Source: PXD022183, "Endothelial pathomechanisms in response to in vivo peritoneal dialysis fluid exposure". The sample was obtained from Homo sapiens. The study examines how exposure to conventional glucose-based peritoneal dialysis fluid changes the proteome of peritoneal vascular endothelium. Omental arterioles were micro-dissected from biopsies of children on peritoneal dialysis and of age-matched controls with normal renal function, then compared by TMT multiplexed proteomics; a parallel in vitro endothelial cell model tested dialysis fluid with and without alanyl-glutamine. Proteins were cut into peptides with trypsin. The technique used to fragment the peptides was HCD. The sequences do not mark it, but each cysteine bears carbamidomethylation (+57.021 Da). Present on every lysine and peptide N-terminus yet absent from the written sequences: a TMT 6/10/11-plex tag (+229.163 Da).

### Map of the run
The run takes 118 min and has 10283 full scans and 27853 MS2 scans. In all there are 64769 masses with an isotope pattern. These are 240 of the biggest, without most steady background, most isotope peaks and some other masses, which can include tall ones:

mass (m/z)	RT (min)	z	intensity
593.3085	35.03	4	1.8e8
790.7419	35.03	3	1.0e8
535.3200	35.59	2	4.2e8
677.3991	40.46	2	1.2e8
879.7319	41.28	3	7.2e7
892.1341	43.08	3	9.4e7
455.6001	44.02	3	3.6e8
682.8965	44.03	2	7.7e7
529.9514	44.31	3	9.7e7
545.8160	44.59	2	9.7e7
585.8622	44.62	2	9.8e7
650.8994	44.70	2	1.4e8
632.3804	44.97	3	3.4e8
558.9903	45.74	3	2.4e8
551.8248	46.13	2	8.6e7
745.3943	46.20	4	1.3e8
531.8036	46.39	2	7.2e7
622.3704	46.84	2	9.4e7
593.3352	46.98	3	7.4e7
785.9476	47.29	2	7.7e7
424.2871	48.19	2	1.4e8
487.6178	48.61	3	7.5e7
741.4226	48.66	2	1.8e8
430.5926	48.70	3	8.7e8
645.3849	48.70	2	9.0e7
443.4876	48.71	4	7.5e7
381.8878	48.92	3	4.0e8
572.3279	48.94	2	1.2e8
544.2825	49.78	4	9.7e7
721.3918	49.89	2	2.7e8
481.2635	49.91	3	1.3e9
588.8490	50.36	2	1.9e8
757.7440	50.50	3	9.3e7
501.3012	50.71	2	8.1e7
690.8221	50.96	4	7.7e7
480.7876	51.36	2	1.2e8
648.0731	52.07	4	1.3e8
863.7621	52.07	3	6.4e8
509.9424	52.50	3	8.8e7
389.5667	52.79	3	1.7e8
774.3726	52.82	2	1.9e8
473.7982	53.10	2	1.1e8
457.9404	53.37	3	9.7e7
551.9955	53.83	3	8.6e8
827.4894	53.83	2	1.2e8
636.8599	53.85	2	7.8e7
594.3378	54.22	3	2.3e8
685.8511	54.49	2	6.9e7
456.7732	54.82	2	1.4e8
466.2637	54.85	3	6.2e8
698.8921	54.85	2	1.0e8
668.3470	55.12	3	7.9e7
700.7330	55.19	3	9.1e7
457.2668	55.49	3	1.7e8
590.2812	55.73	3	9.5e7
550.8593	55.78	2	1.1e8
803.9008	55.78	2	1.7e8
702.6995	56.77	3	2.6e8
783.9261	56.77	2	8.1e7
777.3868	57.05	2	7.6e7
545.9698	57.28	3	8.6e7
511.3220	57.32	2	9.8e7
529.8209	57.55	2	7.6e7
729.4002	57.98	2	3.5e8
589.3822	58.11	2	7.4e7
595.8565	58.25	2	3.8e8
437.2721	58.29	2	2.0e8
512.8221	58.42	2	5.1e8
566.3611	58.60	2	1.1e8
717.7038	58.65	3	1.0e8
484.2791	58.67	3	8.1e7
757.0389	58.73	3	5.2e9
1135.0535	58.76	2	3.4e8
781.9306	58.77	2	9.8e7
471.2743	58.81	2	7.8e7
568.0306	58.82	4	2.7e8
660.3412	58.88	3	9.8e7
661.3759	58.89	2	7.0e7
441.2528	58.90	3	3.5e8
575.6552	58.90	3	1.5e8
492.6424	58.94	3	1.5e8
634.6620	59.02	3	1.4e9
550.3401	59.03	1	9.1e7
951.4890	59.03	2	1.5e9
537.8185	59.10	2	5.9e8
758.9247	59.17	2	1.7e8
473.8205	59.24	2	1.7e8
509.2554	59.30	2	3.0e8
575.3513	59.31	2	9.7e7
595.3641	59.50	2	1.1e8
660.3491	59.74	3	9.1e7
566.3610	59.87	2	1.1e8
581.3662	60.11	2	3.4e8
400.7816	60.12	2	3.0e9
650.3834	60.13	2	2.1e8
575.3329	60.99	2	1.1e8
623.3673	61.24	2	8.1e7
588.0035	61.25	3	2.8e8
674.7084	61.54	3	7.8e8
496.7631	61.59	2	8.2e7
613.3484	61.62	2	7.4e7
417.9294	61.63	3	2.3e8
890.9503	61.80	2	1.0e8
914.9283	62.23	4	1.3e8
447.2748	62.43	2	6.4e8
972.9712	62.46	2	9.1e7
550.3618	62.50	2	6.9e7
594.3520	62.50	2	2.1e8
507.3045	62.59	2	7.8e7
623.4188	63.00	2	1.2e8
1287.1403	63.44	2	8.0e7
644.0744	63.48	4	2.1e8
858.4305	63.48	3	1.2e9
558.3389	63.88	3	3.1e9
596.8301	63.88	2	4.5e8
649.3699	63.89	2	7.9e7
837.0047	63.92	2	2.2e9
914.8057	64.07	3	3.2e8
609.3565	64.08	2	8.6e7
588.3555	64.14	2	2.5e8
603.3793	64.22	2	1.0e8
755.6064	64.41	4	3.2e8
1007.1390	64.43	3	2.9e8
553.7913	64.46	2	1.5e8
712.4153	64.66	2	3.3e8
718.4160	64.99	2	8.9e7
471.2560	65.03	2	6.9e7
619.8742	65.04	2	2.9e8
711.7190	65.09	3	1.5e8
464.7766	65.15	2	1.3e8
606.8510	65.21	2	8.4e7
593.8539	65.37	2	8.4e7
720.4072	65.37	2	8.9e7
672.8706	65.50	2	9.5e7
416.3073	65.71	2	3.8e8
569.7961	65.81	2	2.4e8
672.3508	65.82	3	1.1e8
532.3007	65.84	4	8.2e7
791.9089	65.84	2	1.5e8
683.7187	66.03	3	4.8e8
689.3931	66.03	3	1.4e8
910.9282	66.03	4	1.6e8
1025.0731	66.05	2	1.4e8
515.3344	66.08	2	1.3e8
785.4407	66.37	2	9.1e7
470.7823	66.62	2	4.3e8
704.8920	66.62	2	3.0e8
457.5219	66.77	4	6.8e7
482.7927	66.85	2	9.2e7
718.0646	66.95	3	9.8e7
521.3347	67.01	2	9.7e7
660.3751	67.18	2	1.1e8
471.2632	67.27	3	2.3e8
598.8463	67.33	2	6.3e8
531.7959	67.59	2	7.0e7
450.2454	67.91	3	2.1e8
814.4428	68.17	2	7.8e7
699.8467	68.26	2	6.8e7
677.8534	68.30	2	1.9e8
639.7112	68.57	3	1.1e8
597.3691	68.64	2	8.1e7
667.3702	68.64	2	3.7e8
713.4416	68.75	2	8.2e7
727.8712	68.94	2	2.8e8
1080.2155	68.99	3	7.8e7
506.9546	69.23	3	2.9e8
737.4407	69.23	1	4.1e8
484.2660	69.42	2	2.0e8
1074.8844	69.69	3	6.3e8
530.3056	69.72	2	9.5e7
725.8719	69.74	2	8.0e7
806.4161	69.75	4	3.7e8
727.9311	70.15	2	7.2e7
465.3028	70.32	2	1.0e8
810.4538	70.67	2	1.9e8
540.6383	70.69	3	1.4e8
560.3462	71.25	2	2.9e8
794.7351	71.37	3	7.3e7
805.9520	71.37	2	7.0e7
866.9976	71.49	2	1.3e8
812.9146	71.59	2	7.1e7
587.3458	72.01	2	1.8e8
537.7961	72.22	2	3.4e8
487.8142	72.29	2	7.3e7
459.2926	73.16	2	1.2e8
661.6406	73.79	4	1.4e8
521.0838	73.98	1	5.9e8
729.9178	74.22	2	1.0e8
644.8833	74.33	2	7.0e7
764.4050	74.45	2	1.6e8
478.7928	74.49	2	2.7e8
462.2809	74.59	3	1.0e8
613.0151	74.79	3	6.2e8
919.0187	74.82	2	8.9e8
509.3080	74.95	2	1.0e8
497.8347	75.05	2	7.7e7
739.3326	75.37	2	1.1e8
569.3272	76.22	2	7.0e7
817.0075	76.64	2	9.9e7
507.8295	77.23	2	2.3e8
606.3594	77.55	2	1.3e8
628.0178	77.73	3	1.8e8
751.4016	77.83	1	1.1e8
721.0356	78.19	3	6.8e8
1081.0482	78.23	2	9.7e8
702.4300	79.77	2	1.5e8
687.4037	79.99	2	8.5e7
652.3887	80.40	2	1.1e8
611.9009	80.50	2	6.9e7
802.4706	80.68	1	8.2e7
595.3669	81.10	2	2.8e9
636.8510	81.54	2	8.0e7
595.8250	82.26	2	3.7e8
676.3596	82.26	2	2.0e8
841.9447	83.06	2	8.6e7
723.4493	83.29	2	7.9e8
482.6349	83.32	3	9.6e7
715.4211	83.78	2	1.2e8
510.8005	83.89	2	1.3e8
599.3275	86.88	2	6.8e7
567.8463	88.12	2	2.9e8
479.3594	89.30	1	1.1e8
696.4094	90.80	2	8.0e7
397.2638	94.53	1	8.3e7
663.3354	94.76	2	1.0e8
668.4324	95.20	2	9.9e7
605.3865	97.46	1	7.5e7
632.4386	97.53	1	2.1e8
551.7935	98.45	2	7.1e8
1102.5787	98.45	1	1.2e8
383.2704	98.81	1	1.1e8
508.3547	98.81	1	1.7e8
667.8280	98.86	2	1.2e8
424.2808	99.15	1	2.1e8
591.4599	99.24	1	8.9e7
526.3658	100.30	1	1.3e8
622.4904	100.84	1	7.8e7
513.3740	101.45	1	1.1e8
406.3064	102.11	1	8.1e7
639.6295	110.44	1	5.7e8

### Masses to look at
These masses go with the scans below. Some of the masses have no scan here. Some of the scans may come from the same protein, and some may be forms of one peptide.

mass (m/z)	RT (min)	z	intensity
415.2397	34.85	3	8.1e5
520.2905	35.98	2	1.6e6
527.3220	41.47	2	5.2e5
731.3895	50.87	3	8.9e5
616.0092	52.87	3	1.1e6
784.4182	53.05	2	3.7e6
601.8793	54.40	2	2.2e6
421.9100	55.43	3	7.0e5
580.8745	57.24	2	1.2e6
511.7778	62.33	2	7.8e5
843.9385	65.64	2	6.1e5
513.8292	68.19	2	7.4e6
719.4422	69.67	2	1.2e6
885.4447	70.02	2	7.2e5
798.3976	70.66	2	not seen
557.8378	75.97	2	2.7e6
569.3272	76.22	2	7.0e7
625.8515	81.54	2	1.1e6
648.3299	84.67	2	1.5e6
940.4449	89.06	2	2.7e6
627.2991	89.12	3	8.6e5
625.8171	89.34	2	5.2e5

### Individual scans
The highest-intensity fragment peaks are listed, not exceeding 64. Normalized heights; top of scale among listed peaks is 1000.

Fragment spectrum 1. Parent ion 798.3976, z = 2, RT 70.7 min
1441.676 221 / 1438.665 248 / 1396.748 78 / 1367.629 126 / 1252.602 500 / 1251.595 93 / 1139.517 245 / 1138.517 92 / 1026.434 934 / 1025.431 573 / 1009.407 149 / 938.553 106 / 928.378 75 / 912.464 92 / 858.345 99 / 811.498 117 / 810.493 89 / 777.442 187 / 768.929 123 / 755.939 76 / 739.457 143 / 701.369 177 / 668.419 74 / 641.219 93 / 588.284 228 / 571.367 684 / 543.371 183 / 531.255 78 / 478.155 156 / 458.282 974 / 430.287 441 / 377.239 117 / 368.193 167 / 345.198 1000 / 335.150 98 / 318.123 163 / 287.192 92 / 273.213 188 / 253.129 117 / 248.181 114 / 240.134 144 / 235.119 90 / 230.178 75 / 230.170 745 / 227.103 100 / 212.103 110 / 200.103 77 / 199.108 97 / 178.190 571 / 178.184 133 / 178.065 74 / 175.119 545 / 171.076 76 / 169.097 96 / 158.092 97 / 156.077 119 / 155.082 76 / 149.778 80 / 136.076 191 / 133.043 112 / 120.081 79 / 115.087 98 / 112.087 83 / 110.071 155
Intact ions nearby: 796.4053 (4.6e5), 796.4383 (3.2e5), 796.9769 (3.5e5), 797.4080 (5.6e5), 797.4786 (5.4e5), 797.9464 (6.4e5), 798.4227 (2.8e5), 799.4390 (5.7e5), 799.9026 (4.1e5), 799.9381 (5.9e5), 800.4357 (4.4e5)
Fragment ions: 112.087 is R-NH3 immonium; 133.043 is C(cam) immonium; 136.076 is Y immonium; 158.092 is y(1)-NH3; 169.097 is internal PA; 175.119 is y(1); 200.103 is internal AQ; 230.170 is cleaved tag; 240.134 is internal PAA; 318.123 is y(2)-NH3; 335.150 is y(2); 345.198 is b(1); 368.193 is internal PAAQ; 430.287 is a(2); 458.282 is b(2); 478.155 is y(3)-NH3; 531.255 is internal PAAQY; 543.371 is a(3); 571.367 is b(3); 641.219 is y(4)-NH3; 668.419 is b(4); 739.457 is b(5); 810.493 is b(6); 928.378 is y(7); 938.553 is b(7); 1025.431 is y(8); 1138.517 is y(9); 1251.595 is y(10)
Candidates:
- DLLPAAQYCCR | 0.99
From: Fibronectin type III domain-containing protein 3B (FNDC3B, Q53EP0)

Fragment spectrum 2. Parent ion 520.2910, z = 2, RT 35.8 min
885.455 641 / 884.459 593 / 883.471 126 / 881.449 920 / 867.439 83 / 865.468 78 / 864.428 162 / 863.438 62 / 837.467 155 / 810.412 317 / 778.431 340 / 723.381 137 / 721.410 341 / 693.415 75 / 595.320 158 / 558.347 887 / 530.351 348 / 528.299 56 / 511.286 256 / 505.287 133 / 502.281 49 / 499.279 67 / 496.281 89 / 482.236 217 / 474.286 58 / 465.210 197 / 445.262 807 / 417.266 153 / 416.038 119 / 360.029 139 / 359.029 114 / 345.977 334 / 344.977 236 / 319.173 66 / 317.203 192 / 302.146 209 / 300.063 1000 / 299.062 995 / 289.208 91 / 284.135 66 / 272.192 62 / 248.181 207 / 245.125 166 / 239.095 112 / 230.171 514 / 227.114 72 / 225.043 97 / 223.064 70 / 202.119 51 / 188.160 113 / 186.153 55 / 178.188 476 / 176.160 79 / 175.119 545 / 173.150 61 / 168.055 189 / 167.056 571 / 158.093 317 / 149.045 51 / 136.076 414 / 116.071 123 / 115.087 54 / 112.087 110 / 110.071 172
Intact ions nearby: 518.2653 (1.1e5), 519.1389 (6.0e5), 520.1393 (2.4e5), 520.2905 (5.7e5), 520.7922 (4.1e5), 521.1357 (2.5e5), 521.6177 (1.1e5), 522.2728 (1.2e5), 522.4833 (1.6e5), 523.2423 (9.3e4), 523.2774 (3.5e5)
Fragment ions: 112.087 is R-NH3 immonium; 136.076 is Y immonium; 158.093 is y(1)-NH3; 175.119 is y(1); 230.171 is cleaved tag; 245.125 is y(2)-NH3; 289.208 is a(1); 302.146 is y(3)-NH3; 317.203 is b(1); 319.173 is y(3); 417.266 is a(2); 445.262 is b(2); 465.210 is y(4)-NH3; 482.236 is y(4); 511.286 is prec-H2O++; 530.351 is a(3); 558.347 is b(3); 595.320 is y(5); 693.415 is a(4); 721.410 is b(4); 723.381 is y(6); 778.431 is b(5); 837.467 is a(6); 865.468 is b(6)
Candidates:
- SQIYGSR | 0.99
From: X-ray repair cross-complementing protein 6 (XRCC6, P12956)

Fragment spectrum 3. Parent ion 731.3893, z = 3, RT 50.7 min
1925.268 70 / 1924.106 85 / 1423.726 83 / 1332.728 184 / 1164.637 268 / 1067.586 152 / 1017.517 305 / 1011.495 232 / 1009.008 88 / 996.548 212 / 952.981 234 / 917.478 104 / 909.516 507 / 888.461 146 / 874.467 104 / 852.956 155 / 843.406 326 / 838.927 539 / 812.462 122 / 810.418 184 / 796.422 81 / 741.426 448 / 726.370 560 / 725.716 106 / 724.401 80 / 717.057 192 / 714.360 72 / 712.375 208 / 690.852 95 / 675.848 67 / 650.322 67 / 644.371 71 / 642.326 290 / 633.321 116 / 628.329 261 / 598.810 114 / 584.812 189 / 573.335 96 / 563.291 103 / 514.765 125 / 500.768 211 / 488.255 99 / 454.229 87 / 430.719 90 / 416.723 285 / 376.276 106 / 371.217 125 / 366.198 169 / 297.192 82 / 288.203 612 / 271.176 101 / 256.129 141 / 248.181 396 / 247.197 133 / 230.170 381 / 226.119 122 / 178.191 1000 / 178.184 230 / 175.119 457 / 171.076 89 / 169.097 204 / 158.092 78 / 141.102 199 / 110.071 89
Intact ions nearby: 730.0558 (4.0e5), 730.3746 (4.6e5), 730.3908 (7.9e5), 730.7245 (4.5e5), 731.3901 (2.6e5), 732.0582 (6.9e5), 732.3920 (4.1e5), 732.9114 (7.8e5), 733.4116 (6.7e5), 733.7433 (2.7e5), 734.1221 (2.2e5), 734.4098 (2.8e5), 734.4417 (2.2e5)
Fragment ions: 141.102 is internal PA-CO; 158.092 is y(1)-NH3; 169.097 is internal PA; 175.119 is y(1); 226.119 is internal PAG; 230.170 is cleaved tag; 256.129 is internal PAS; 271.176 is y(2)-NH3; 288.203 is y(2); 366.198 is b(4)++; 371.217 is y(7)++; 430.719 is b(5)++; 454.229 is internal PAGVE; 488.255 is b(2); 514.765 is b(7)++; 563.291 is b(8)++; 573.335 is y(5); 598.810 is b(9)++; 633.321 is b(10)-H2O++; 642.326 is b(10)++; 644.371 is y(6); 690.852 is b(11)++; 714.360 is b(4)-NH3; 724.401 is y(7)-NH3; 725.716 is prec-NH3+++; 726.370 is b(12)++; 741.426 is y(7); 810.418 is b(14)++; 812.462 is y(8); 838.927 is b(15)++; 843.406 is b(5)-NH3; 852.956 is y(17)++; 888.461 is b(16)++; 909.516 is y(9); 917.478 is y(18)++; 952.981 is b(17)++; 996.548 is y(10); 1011.495 is b(7)-NH3; 1067.586 is y(11); 1164.637 is y(12); 1332.728 is y(14)
Candidates:
- EESREPAPASPAPAGVEIR | 0.99
From: Isoform LCRMP-4 of Dihydropyrimidinase-related protein 3 (DPYSL3, Q14195-2)

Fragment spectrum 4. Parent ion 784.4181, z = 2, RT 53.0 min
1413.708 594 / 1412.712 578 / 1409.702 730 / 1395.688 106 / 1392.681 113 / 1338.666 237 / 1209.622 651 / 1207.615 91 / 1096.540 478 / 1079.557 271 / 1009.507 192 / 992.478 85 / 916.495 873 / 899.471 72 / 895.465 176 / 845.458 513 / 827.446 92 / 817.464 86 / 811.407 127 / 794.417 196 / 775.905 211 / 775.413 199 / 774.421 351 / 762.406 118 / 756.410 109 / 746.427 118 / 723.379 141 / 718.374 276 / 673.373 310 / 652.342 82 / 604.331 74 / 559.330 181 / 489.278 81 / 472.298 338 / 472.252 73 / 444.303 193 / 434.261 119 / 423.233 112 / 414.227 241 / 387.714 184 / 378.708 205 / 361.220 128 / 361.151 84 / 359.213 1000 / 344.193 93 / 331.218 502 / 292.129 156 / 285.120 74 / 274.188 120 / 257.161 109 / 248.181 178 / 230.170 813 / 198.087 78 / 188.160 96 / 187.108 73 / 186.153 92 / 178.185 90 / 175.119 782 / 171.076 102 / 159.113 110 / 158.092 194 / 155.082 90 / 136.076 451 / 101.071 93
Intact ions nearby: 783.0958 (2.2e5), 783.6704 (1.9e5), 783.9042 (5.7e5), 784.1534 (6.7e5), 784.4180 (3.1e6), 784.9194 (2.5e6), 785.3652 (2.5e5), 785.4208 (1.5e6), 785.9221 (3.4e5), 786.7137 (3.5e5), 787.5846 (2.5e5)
Fragment ions: 101.071 is Q immonium; 136.076 is Y immonium; 158.092 is y(1)-NH3; 159.113 is internal SV-CO; 175.119 is y(1); 187.108 is internal SV; 230.170 is cleaved tag; 257.161 is y(2)-NH3; 274.188 is y(2); 292.129 is internal YQ; 331.218 is a(1); 344.193 is y(3)-NH3; 359.213 is b(1); 361.220 is y(3); 444.303 is a(2); 472.252 is y(4)-NH3; 472.298 is b(2); 489.278 is y(4); 559.330 is b(3); 652.342 is y(5); 673.373 is b(4); 723.379 is y(6); 746.427 is a(5); 756.410 is b(5)-H2O; 774.421 is b(5); 775.413 is prec-H2O++; 775.905 is prec-NH3++; 794.417 is y(7); 817.464 is a(6); 827.446 is b(6)-H2O; 845.458 is b(6); 895.465 is y(8); 899.471 is b(7)-NH3; 916.495 is b(7); 992.478 is y(9)-NH3; 1009.507 is y(9); 1079.557 is b(8); 1096.540 is y(10); 1207.615 is b(9); 1209.622 is y(11)
Candidates:
- ELSNTAAYQSVR | 0.99
From: Sialate O-acetylesterase (SIAE, Q9HAT2)

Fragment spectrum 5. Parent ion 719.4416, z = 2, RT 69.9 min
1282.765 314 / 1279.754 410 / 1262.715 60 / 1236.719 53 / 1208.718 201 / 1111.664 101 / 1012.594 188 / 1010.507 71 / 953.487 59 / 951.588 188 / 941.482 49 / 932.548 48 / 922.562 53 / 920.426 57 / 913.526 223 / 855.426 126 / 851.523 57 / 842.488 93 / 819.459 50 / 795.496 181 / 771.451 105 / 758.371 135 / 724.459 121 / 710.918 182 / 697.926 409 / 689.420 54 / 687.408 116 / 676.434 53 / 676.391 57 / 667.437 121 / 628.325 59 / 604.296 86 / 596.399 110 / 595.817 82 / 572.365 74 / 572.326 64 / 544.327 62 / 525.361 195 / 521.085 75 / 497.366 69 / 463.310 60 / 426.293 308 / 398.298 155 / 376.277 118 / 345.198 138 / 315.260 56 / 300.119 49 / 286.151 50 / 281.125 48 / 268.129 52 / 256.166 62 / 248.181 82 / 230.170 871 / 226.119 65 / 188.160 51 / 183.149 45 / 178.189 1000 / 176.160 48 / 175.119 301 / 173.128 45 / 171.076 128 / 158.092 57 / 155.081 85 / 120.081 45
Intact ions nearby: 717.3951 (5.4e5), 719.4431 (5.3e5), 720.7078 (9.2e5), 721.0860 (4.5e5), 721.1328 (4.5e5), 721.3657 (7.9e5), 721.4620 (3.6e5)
Fragment ions: 158.092 is y(1)-NH3; 175.119 is y(1); 230.170 is cleaved tag; 286.151 is y(2)-NH3; 398.298 is a(2); 426.293 is b(2); 497.366 is a(3); 525.361 is b(3); 544.327 is y(5); 596.399 is b(4); 667.437 is b(5); 724.459 is b(6); 771.451 is y(8); 795.496 is b(7); 842.488 is y(9); 913.526 is y(10); 951.588 is b(9); 1012.594 is y(11); 1111.664 is y(12)
Candidates:
- PVVAAGAVGLAQR | 0.99
From: Medium-chain specific acyl-CoA dehydrogenase, mitochondrial (ACADM, P11310)

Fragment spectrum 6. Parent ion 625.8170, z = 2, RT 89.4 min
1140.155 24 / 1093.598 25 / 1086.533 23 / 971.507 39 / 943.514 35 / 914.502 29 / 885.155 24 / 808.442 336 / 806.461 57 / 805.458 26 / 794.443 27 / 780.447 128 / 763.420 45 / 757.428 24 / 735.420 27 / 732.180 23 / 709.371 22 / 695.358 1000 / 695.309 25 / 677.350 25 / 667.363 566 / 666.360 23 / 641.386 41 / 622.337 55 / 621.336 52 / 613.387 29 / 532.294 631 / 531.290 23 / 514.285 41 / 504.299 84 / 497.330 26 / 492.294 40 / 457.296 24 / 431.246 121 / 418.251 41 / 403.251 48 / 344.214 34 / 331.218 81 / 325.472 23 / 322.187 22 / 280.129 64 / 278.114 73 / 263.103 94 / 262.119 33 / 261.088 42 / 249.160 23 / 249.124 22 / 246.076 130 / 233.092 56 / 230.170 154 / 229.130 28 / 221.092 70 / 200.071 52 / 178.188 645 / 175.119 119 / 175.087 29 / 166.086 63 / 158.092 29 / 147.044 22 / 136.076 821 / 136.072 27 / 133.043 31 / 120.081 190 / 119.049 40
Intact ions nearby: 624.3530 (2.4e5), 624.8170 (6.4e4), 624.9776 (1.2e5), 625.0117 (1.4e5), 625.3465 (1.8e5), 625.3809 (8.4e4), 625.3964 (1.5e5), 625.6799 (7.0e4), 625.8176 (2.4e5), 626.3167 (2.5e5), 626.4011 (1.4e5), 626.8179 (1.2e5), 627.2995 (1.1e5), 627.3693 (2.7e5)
Fragment ions: 120.081 is F immonium; 136.076 is Y immonium; 166.086 is y(1); 230.170 is cleaved tag; 262.119 is y(2)-H2O; 263.103 is y(2)-NH3; 278.114 is internal NY; 280.129 is y(2); 331.218 is b(1); 418.251 is b(2); 504.299 is a(3); 514.285 is b(3)-H2O; 532.294 is b(3); 667.363 is a(4); 677.350 is b(4)-H2O; 695.358 is b(4); 780.447 is a(5); 808.442 is b(5); 943.514 is a(6); 971.507 is b(6)
Candidates:
- TSNYIYNF | 0.99
From: Diphthine--ammonia ligase (DPH6, Q7L8W6)

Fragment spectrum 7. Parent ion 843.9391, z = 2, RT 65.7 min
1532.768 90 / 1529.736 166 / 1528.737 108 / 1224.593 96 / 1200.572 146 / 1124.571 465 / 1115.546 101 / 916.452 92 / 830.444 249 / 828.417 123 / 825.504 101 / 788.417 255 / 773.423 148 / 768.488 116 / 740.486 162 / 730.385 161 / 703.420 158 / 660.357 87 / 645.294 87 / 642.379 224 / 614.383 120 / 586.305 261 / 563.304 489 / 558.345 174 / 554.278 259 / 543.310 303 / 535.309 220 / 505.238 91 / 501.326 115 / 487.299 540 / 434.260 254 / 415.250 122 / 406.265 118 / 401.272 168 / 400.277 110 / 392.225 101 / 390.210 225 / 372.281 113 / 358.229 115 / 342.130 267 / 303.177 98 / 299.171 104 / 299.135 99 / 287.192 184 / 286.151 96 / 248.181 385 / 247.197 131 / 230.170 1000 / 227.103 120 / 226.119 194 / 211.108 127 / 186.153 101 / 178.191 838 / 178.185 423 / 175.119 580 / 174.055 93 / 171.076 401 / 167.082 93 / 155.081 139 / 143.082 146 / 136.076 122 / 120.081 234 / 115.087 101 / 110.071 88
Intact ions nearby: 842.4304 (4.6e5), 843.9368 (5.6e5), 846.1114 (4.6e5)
Fragment ions: 120.081 is F immonium; 175.119 is y(1); 230.170 is cleaved tag; 286.151 is y(2)-NH3; 287.192 is b(1); 303.177 is y(2); 342.130 is internal PED; 406.265 is a(2); 434.260 is b(2); 487.299 is y(4); 535.309 is a(3); 554.278 is y(10)-NH3++; 563.304 is b(3); 660.357 is b(4); 788.417 is b(5); 828.417 is y(7); 1124.571 is y(10); 1200.572 is b(9)
Candidates:
- GFEPQAPEDLAQR | 0.99
From: DNA-directed RNA polymerase II subunit GRINL1A (POLR2M, P0CAP2)

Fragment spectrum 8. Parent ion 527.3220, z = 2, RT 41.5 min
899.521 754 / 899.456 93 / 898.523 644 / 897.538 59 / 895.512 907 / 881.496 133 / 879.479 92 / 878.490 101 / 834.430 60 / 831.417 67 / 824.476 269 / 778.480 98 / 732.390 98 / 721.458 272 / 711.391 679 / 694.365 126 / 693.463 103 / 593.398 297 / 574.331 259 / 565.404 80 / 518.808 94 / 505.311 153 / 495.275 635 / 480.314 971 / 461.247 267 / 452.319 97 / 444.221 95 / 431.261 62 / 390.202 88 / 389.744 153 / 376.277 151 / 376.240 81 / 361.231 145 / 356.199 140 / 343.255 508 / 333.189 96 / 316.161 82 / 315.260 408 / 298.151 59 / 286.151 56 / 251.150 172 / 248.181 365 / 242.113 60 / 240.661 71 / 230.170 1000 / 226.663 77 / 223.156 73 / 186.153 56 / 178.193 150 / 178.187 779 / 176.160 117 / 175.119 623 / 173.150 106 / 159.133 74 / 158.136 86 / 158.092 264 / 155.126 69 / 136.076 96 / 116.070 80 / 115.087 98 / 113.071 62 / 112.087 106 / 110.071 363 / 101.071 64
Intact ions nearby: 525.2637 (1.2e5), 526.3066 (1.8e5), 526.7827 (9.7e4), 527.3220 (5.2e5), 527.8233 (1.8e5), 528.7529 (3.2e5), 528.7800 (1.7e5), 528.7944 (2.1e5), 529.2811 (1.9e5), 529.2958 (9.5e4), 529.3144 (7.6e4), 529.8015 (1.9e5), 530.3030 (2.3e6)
Fragment ions: 101.071 is Q immonium; 110.071 is H immonium; 112.087 is R-NH3 immonium; 158.092 is y(1)-NH3; 175.119 is y(1); 223.156 is internal HI-CO; 230.170 is cleaved tag; 251.150 is internal HI; 315.260 is a(1); 316.161 is y(3)-NH3; 333.189 is y(3); 343.255 is b(1); 356.199 is y(6)++; 361.231 is b(4)++; 389.744 is b(5)++; 431.261 is b(6)-H2O++; 444.221 is y(4)-NH3; 452.319 is a(2); 461.247 is y(4); 480.314 is b(2); 518.808 is prec-NH3++; 565.404 is a(3); 574.331 is y(5); 593.398 is b(3); 693.463 is a(4); 694.365 is y(6)-NH3; 711.391 is y(6); 721.458 is b(4); 778.480 is b(5)
Candidates:
- LHIQGTR | 0.99
From: Mitochondrial outer membrane protein SLC25A46 (SLC25A46, Q96AG3)

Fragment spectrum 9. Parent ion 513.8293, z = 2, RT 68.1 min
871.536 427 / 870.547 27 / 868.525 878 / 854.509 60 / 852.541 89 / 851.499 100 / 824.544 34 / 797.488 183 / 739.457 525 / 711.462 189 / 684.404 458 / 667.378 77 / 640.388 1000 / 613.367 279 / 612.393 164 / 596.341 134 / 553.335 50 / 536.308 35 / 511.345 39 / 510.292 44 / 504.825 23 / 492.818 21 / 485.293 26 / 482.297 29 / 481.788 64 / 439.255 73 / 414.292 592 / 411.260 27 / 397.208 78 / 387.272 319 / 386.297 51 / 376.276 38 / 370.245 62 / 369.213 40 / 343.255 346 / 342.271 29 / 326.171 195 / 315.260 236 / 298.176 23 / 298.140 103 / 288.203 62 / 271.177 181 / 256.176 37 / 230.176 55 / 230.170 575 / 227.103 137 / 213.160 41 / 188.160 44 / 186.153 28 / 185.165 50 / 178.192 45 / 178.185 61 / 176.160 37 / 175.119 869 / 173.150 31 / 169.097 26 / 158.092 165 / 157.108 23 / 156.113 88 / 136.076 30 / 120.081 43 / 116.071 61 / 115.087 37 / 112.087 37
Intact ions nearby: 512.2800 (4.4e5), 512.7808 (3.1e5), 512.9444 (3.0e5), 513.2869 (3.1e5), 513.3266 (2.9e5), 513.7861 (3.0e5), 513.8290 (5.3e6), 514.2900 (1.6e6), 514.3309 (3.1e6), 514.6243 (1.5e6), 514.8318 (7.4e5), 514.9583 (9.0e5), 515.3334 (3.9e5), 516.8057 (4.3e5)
Fragment ions: 112.087 is R-NH3 immonium; 157.108 is y(1)-H2O; 158.092 is y(1)-NH3; 169.097 is internal AP; 175.119 is y(1); 185.165 is internal VL-CO; 213.160 is internal VL; 227.103 is internal PE; 230.170 is cleaved tag; 271.177 is y(2)-NH3; 288.203 is y(2); 298.140 is internal APE; 315.260 is a(1); 326.171 is internal PEV; 343.255 is b(1); 370.245 is y(3)-NH3; 386.297 is a(2); 387.272 is y(3); 397.208 is internal APEV; 414.292 is b(2); 439.255 is internal PEVL; 504.825 is prec-H2O++; 511.345 is b(3); 596.341 is y(5)-NH3; 612.393 is a(4); 613.367 is y(5); 640.388 is b(4); 667.378 is y(6)-NH3; 684.404 is y(6); 711.462 is a(5); 739.457 is b(5); 824.544 is a(6); 852.541 is b(6)
Candidates:
- IAPEVLR | 0.35
- LAPEVLR | 0.30
- LAPEVIR | 0.30
Mass alone cannot separate the I and L versions.
From: Bisphosphoglycerate mutase (BPGM, P07738) (or a close relative)

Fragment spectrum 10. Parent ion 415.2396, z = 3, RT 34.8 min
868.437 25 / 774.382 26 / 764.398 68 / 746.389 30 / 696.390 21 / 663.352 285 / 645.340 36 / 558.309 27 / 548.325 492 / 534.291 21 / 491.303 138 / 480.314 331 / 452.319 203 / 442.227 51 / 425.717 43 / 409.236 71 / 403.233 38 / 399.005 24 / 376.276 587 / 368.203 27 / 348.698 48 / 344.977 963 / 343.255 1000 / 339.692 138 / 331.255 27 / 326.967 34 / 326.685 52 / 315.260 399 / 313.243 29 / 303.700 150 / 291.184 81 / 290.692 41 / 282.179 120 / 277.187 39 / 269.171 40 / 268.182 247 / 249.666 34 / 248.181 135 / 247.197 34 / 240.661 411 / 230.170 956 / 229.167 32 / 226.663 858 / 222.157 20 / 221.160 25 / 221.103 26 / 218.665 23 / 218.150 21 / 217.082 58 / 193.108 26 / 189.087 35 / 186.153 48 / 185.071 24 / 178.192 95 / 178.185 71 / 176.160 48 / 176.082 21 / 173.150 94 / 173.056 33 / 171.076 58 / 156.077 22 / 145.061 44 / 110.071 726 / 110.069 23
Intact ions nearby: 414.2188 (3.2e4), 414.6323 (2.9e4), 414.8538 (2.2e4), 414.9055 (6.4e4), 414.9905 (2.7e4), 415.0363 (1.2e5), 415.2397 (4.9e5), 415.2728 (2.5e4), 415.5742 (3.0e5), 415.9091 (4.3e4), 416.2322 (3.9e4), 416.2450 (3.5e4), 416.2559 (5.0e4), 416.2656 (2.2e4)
Fragment ions: 110.071 is H immonium; 145.061 is internal DG-CO; 173.056 is internal DG; 189.087 is internal TD-CO; 217.082 is internal TD; 230.170 is cleaved tag; 240.661 is b(2)++; 282.179 is b(3)-H2O++; 291.184 is b(3)++; 315.260 is a(1); 339.692 is b(4)-H2O++; 343.255 is b(1); 348.698 is b(4)++; 368.203 is b(5)-H2O++; 376.276 is y(1); 409.236 is prec-H2O+++; 425.717 is b(6)-H2O++; 442.227 is y(6)-H2O++; 452.319 is a(2); 480.314 is b(2); 491.303 is y(2); 548.325 is y(3); 645.340 is y(4)-H2O; 663.352 is y(4); 696.390 is b(4); 746.389 is y(5)-H2O; 764.398 is y(5); 868.437 is b(6)
Candidates:
- LHTDGDK | 0.99
From: Complement component 1 Q subcomponent-binding protein, mitochondrial (C1QBP, Q07021)

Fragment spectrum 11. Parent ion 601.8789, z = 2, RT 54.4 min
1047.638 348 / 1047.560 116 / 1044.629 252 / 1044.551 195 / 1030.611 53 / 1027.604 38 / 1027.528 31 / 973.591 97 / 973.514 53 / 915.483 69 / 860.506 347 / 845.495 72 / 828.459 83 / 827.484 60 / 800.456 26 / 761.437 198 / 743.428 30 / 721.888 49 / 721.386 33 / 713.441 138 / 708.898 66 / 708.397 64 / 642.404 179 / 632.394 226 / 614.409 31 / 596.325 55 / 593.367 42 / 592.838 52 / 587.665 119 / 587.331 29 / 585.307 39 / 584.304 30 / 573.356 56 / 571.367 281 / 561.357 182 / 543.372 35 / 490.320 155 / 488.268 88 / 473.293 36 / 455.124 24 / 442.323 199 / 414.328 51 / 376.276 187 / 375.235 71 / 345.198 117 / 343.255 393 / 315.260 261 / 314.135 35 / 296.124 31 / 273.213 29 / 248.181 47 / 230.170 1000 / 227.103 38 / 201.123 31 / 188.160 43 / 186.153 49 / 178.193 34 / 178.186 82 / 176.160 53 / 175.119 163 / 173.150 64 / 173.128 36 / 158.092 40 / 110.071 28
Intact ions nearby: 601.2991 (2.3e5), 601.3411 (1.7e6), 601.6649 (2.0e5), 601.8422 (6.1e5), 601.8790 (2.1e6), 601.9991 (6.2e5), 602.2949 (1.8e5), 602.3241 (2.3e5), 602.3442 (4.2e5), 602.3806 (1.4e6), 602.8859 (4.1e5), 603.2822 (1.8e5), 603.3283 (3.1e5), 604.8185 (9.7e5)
Fragment ions: 230.170 is cleaved tag; 315.260 is a(1); 343.255 is b(1); 376.276 is y(1); 414.328 is a(2); 442.323 is b(2); 473.293 is y(2)-NH3; 490.320 is y(2); 543.372 is a(3); 561.357 is y(3); 571.367 is b(3); 593.367 is prec-NH3++; 614.409 is a(4); 632.394 is y(4); 642.404 is b(4); 713.441 is b(5); 743.428 is y(5)-H2O; 761.437 is y(5); 827.484 is b(6); 860.506 is y(6)
Candidates:
- IVEAANK | 0.99
From: NADH dehydrogenase [ubiquinone] 1 alpha subcomplex assembly factor 2 (NDUFAF2, Q8N183)

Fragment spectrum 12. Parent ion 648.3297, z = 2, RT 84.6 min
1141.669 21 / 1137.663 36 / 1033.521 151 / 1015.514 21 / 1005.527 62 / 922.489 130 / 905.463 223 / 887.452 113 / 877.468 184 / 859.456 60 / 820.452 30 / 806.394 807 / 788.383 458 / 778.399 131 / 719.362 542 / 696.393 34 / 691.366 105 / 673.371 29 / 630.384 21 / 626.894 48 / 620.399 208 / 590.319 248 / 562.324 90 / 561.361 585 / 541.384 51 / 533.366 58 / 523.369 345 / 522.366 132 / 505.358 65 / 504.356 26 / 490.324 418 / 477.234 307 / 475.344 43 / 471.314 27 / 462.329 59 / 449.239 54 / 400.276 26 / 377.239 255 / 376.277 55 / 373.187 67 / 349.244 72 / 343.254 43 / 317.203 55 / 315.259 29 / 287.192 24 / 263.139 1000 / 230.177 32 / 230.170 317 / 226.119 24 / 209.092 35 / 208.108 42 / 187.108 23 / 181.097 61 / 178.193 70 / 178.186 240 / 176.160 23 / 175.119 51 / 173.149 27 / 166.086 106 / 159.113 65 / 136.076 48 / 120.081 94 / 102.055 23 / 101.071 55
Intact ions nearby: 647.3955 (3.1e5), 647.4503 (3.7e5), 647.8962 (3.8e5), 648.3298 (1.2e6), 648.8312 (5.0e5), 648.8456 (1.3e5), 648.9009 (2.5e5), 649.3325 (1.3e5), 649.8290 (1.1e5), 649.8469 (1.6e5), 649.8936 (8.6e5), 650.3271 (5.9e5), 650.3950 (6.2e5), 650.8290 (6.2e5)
Fragment ions: 101.071 is Q immonium; 102.055 is E immonium; 120.081 is F immonium; 159.113 is internal SV-CO; 166.086 is y(1); 187.108 is internal SV; 226.119 is internal QP; 230.170 is cleaved tag; 263.139 is y(2); 317.203 is b(1); 373.187 is y(3)-H2O; 449.239 is a(2); 477.234 is b(2); 562.324 is a(3); 590.319 is b(3); 691.366 is a(4); 719.362 is b(4); 778.399 is a(5); 788.383 is b(5)-H2O; 806.394 is b(5); 877.468 is a(6); 887.452 is b(6)-H2O; 905.463 is b(6); 1005.527 is a(7); 1015.514 is b(7)-H2O; 1033.521 is b(7)
Candidates:
- SCLESVQPF | 0.99
From: Protein Niban 1 (NIBAN1, Q9BZQ8)

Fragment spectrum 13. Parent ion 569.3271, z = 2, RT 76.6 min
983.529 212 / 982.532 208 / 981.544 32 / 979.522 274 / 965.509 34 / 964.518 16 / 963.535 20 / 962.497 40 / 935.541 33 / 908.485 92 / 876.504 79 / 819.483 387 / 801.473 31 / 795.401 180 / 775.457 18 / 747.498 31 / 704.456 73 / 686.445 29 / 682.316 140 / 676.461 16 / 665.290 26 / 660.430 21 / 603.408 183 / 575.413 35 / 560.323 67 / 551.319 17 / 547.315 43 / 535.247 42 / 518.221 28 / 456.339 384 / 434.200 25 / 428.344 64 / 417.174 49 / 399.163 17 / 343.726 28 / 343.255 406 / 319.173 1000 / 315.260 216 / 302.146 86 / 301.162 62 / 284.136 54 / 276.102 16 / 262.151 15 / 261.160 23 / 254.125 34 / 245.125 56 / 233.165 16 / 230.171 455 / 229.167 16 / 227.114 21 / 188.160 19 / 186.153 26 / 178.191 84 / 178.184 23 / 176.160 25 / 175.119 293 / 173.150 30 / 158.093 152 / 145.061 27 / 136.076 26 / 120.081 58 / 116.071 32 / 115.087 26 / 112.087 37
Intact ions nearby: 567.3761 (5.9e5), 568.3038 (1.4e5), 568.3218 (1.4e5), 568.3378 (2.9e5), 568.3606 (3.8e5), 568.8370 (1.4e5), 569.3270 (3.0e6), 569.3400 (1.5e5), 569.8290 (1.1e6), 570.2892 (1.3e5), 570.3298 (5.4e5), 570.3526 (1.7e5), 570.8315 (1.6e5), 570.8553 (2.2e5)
Fragment ions: 112.087 is R-NH3 immonium; 120.081 is F immonium; 145.061 is internal GS; 158.093 is y(1)-NH3; 175.119 is y(1); 230.171 is cleaved tag; 233.165 is internal IF-CO; 245.125 is y(2)-NH3; 261.160 is internal IF; 262.151 is y(2); 301.162 is y(3)-H2O; 302.146 is y(3)-NH3; 315.260 is a(1); 319.173 is y(3); 343.255 is b(1); 417.174 is y(4)-NH3; 428.344 is a(2); 434.200 is y(4); 456.339 is b(2); 518.221 is y(5)-NH3; 535.247 is y(5); 560.323 is prec-H2O++; 575.413 is a(3); 603.408 is b(3); 665.290 is y(6)-NH3; 676.461 is a(4); 682.316 is y(6); 686.445 is b(4)-H2O; 704.456 is b(4); 795.401 is y(7); 801.473 is b(5)-H2O; 819.483 is b(5); 876.504 is b(6); 935.541 is a(7); 963.535 is b(7)
Candidates:
- LIFTDGSR | 0.99
From: Phosphoglucomutase-1 (PGM1, P36871)

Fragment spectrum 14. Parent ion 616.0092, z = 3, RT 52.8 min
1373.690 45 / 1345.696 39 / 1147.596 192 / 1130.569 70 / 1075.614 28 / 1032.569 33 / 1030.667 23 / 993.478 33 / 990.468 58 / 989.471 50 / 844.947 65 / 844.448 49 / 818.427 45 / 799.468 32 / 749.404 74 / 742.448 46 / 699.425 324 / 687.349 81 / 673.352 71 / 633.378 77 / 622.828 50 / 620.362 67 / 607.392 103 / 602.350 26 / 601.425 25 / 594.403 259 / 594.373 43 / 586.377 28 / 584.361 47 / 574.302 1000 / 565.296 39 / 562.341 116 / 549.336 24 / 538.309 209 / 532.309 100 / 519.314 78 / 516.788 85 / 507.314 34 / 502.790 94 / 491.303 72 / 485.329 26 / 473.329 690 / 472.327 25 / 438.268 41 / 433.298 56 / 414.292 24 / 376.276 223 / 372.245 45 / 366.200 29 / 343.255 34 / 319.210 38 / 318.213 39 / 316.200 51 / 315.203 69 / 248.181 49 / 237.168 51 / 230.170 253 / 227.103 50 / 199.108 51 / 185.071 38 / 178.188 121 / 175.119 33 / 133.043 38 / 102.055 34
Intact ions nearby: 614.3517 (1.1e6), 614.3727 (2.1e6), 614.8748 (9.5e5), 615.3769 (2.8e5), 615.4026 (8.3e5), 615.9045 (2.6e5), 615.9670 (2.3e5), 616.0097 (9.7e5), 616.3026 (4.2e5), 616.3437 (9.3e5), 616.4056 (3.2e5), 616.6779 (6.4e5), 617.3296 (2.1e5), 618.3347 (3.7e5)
Fragment ions: 102.055 is E immonium; 199.108 is internal PE-CO; 227.103 is internal PE; 230.170 is cleaved tag; 237.168 is y(2)++; 376.276 is y(1); 473.329 is y(2); 516.788 is b(7)++; 532.309 is b(2)-NH3; 549.336 is b(2); 565.296 is b(8)-H2O++; 574.302 is b(8)++; 584.361 is y(3)-H2O; 622.828 is b(9)++; 687.349 is b(10)++; 699.425 is y(4); 742.448 is b(4)-NH3; 799.468 is b(5)-NH3; 1032.569 is b(7); 1130.569 is b(8)-NH3; 1147.596 is b(8); 1345.696 is a(10); 1373.690 is b(10)
Candidates:
- YRPLGSEDPEPK | 0.99
From: Receptor-type tyrosine-protein phosphatase S (PTPRS, Q13332)

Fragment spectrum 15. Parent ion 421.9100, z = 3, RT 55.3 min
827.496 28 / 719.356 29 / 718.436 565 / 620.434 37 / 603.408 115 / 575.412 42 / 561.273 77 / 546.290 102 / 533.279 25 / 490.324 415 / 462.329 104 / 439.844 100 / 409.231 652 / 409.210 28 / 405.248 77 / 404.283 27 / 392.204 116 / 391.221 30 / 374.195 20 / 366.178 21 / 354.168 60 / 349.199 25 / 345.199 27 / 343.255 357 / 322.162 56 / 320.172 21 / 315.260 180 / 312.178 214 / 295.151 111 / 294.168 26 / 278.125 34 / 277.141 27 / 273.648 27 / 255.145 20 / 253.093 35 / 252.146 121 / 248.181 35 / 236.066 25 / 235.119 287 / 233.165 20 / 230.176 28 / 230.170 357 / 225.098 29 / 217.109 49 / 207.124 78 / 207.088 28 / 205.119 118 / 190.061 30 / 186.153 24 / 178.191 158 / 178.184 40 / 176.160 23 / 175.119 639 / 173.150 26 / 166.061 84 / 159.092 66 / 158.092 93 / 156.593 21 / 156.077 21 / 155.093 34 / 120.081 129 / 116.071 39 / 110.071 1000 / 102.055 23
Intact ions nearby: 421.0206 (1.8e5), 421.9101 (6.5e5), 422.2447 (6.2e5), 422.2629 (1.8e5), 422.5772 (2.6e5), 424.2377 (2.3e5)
Fragment ions: 110.071 is H immonium; 120.081 is F immonium; 156.593 is y(2)++; 158.092 is y(1)-NH3; 175.119 is y(1); 205.119 is y(3)++; 207.124 is internal HP-CO; 225.098 is internal DH-CO; 230.170 is cleaved tag; 235.119 is internal HP; 253.093 is internal DH; 273.648 is y(4)++; 294.168 is y(2)-H2O; 295.151 is y(2)-NH3; 312.178 is y(2); 315.260 is a(1); 343.255 is b(1); 366.178 is internal LDH; 391.221 is y(3)-H2O; 392.204 is y(3)-NH3; 409.231 is y(3); 462.329 is a(2); 490.324 is b(2); 546.290 is y(4); 575.412 is a(3); 603.408 is b(3); 718.436 is b(4)
Candidates:
- LFLDHPHR | 0.99
From: Stalled ribosome sensor GCN1 (GCN1, Q92616)

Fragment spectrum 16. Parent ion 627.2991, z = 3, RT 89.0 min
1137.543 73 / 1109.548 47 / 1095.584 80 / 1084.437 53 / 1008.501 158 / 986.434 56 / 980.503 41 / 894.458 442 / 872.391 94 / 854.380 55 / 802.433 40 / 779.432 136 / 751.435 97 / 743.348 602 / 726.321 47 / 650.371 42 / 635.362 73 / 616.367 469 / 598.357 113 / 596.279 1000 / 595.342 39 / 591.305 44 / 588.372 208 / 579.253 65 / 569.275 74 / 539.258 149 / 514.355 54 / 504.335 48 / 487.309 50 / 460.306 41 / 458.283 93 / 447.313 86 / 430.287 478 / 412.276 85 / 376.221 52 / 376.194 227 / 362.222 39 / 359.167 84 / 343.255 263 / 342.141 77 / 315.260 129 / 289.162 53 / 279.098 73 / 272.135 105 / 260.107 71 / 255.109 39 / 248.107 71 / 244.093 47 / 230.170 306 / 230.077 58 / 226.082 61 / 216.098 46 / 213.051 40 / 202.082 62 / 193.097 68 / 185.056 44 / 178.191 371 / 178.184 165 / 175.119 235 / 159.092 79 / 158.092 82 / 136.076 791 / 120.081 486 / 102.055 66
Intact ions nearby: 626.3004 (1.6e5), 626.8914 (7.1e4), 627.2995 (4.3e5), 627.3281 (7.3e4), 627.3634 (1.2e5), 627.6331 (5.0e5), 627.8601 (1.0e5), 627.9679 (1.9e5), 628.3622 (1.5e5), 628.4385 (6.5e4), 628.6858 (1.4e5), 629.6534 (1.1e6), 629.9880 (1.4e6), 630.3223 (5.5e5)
Fragment ions: 102.055 is E immonium; 120.081 is F immonium; 136.076 is Y immonium; 158.092 is y(1)-NH3; 159.092 is W immonium; 175.119 is y(1); 202.082 is internal SN; 216.098 is internal NE-CO; 226.082 is internal NE-H2O; 230.077 is internal DN; 230.170 is cleaved tag; 244.093 is internal NE; 272.135 is y(2)-NH3; 279.098 is internal YD; 289.162 is y(2); 315.260 is a(1); 343.255 is b(1); 359.167 is y(3)-NH3; 376.194 is y(3); 412.276 is b(2)-H2O; 430.287 is b(2); 539.258 is y(4); 579.253 is y(5)-NH3; 588.372 is a(3); 596.279 is y(5); 598.357 is b(3)-H2O; 616.367 is b(3); 726.321 is y(6)-NH3; 743.348 is y(6); 751.435 is a(4); 779.432 is b(4); 854.380 is y(7)-H2O; 872.391 is y(7); 894.458 is b(5); 980.503 is a(6); 986.434 is y(8); 1008.501 is b(6); 1084.437 is y(9)-NH3; 1109.548 is a(7); 1137.543 is b(7)
Candidates:
- ISWYDNEFGYSNR | 0.99
From: Glyceraldehyde-3-phosphate dehydrogenase (GAPDH, P04406)

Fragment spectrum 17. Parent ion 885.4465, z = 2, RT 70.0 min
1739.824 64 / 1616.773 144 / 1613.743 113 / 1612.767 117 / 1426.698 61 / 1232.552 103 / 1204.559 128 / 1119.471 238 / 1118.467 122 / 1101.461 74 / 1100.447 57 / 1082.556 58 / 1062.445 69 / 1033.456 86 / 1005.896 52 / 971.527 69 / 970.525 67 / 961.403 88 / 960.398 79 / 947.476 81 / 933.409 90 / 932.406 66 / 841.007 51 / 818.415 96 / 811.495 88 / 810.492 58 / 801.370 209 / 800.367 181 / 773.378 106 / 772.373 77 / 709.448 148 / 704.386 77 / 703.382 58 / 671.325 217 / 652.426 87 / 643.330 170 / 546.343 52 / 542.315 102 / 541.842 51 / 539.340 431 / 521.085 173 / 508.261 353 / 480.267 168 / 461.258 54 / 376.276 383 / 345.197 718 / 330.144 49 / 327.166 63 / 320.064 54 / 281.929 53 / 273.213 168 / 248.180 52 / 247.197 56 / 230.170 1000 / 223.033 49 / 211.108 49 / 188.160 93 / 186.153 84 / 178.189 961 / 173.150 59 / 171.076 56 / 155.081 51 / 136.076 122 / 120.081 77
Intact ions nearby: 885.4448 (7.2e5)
Fragment ions: 136.076 is Y immonium; 230.170 is cleaved tag; 345.197 is b(1); 376.276 is y(1); 480.267 is a(2); 508.261 is b(2); 539.340 is y(2); 643.330 is a(3); 652.426 is y(3); 671.325 is b(3); 709.448 is y(4); 772.373 is a(4); 800.367 is b(4); 810.492 is y(5); 932.406 is a(5); 960.398 is b(5); 961.403 is b(5) isotope; 970.525 is y(6); 971.527 is y(6) isotope; 1100.447 is b(7)-H2O; 1118.467 is b(7)
Candidates:
- DYYECTGIYK | 0.99
From: Neprilysin (MME, P08473)

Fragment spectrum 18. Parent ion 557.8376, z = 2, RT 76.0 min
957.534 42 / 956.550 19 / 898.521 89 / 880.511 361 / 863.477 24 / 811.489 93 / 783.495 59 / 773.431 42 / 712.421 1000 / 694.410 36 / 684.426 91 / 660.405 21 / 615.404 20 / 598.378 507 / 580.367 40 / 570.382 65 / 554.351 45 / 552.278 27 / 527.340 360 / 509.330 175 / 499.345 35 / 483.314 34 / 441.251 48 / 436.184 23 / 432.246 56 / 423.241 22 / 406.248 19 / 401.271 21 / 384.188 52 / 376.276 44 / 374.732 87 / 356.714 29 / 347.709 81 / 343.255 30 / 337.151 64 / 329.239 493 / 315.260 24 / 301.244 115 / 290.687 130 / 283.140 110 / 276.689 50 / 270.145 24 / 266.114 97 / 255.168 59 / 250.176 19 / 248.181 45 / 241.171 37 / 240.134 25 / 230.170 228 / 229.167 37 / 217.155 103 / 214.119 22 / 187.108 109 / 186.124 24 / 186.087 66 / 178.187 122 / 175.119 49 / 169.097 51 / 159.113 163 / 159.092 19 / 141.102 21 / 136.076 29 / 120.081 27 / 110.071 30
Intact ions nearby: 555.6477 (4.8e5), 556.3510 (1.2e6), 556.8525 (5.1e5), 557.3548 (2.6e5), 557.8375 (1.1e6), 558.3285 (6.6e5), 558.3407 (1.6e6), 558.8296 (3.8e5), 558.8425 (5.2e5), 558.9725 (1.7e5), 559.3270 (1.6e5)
Fragment ions: 159.113 is internal VS-CO; 169.097 is internal VS-H2O; 186.087 is internal AN; 186.124 is internal NV-CO; 187.108 is internal VS; 214.119 is internal NV; 217.155 is y(2); 230.170 is cleaved tag; 270.145 is internal PTA; 301.244 is a(1); 329.239 is b(1); 384.188 is internal PTAN; 499.345 is a(3); 509.330 is b(3)-H2O; 527.340 is b(3); 570.382 is a(4); 580.367 is b(4)-H2O; 598.378 is b(4); 684.426 is a(5); 694.410 is b(5)-H2O; 712.421 is b(5); 783.495 is a(6); 811.489 is b(6); 880.511 is b(7)-H2O; 898.521 is b(7)
Candidates:
- VPTANVSVV | 0.99
From: Glyceraldehyde-3-phosphate dehydrogenase (GAPDH, P04406)

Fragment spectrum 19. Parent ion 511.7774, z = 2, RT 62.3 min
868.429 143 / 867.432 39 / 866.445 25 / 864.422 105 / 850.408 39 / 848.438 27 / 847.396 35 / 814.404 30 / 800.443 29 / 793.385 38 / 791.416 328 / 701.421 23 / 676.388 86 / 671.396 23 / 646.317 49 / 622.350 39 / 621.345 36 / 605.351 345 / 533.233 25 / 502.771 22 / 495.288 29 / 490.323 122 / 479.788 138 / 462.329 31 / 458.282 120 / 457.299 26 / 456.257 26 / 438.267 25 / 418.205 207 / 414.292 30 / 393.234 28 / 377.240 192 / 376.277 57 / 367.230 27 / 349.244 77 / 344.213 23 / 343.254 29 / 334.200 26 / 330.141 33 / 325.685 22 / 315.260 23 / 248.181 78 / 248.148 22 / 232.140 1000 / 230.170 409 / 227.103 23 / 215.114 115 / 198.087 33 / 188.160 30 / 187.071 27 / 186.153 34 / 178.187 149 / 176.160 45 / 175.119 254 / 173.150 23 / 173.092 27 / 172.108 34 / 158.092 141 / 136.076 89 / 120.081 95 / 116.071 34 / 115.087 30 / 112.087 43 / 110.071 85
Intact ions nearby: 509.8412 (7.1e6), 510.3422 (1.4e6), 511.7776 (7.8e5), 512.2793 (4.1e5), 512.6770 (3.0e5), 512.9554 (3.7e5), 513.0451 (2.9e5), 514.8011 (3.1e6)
Fragment ions: 112.087 is R-NH3 immonium; 120.081 is F immonium; 158.092 is y(1)-NH3; 175.119 is y(1); 187.071 is internal DA; 215.114 is y(2)-NH3; 230.170 is cleaved tag; 232.140 is y(2); 330.141 is y(3)-NH3; 349.244 is a(1); 377.240 is b(1); 418.205 is y(4); 462.329 is a(2); 490.323 is b(2); 502.771 is prec-H2O++; 533.233 is y(5); 605.351 is b(3); 646.317 is y(6); 676.388 is b(4); 791.416 is b(5); 848.438 is b(6)
Candidates:
- FLDADGR | 0.99
From: Cytochrome P450 2S1 (CYP2S1, Q96SQ9)

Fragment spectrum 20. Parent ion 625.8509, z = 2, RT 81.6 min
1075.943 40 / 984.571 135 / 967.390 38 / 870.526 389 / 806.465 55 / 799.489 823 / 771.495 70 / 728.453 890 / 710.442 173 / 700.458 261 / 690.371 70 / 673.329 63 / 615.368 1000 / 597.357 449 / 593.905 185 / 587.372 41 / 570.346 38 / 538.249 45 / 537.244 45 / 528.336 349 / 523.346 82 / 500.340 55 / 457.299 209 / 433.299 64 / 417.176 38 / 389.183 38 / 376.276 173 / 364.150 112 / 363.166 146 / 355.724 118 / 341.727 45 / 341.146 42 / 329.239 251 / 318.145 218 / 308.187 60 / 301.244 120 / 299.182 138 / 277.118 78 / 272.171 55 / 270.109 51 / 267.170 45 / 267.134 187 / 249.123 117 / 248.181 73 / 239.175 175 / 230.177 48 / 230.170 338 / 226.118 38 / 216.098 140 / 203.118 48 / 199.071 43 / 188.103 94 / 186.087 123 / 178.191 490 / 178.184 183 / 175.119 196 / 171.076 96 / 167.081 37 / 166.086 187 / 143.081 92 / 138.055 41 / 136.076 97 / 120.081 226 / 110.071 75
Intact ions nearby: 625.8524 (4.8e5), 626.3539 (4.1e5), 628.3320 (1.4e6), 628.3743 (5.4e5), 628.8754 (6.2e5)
Fragment ions: 120.081 is F immonium; 143.081 is internal AA; 166.086 is y(1); 186.087 is internal AN; 188.103 is internal NT-CO; 216.098 is internal NT; 230.170 is cleaved tag; 249.123 is y(2)-H2O; 267.134 is y(2); 301.244 is a(1); 329.239 is b(1); 363.166 is y(3)-H2O; 364.150 is y(3)-NH3; 457.299 is b(2); 500.340 is a(3); 528.336 is b(3); 587.372 is a(4); 597.357 is b(4)-H2O; 615.368 is b(4); 700.458 is a(5); 710.442 is b(5)-H2O; 728.453 is b(5); 771.495 is a(6); 799.489 is b(6); 870.526 is b(7); 984.571 is b(8)
Candidates:
- VQASLAANTF | 0.99
From: Transcription factor BTF3 (BTF3, P20290)

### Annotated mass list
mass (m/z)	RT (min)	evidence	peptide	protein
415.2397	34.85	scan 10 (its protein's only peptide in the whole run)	LHTDGDK	C1QBP (rests on one peptide)
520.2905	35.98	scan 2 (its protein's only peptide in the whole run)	SQIYGSR	XRCC6 (rests on one peptide)
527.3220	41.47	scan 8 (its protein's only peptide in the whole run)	LHIQGTR	SLC25A46 (rests on one peptide)
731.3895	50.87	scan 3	EESREPAPASPAPAGVEIR	DPYSL3
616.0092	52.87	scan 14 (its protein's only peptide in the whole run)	YRPLGSEDPEPK	PTPRS (rests on one peptide)
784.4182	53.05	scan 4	ELSNTAAYQSVR	SIAE
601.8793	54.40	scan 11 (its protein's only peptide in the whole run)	IVEAANK	NDUFAF2 (rests on one peptide)
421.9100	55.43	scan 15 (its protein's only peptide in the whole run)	LFLDHPHR	GCN1 (rests on one peptide)
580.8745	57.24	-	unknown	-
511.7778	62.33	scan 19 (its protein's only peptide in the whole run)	FLDADGR	CYP2S1 (rests on one peptide)
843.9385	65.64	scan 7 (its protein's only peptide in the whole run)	GFEPQAPEDLAQR	POLR2M (rests on one peptide)
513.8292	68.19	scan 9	IAPEVLR (I or L uncertain)	BPGM (or a close relative)
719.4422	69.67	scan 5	PVVAAGAVGLAQR	ACADM
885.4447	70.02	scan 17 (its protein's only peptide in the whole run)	DYYECTGIYK	MME (rests on one peptide)
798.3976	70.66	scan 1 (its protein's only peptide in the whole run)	DLLPAAQYCCR	FNDC3B (rests on one peptide)
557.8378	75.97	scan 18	VPTANVSVV	GAPDH
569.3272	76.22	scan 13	LIFTDGSR	PGM1
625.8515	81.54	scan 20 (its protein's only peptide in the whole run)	VQASLAANTF	BTF3 (rests on one peptide)
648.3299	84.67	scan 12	SCLESVQPF	NIBAN1
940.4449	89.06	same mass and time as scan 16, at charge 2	ISWYDNEFGYSNR	GAPDH
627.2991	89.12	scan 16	ISWYDNEFGYSNR	GAPDH
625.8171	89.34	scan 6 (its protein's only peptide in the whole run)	TSNYIYNF	DPH6 (rests on one peptide)

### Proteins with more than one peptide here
- Scans 16 and 18: 2 peptides of Glyceraldehyde-3-phosphate dehydrogenase (GAPDH, P04406). These scans cover residues 235-243 and 311-323 of its 335 residues.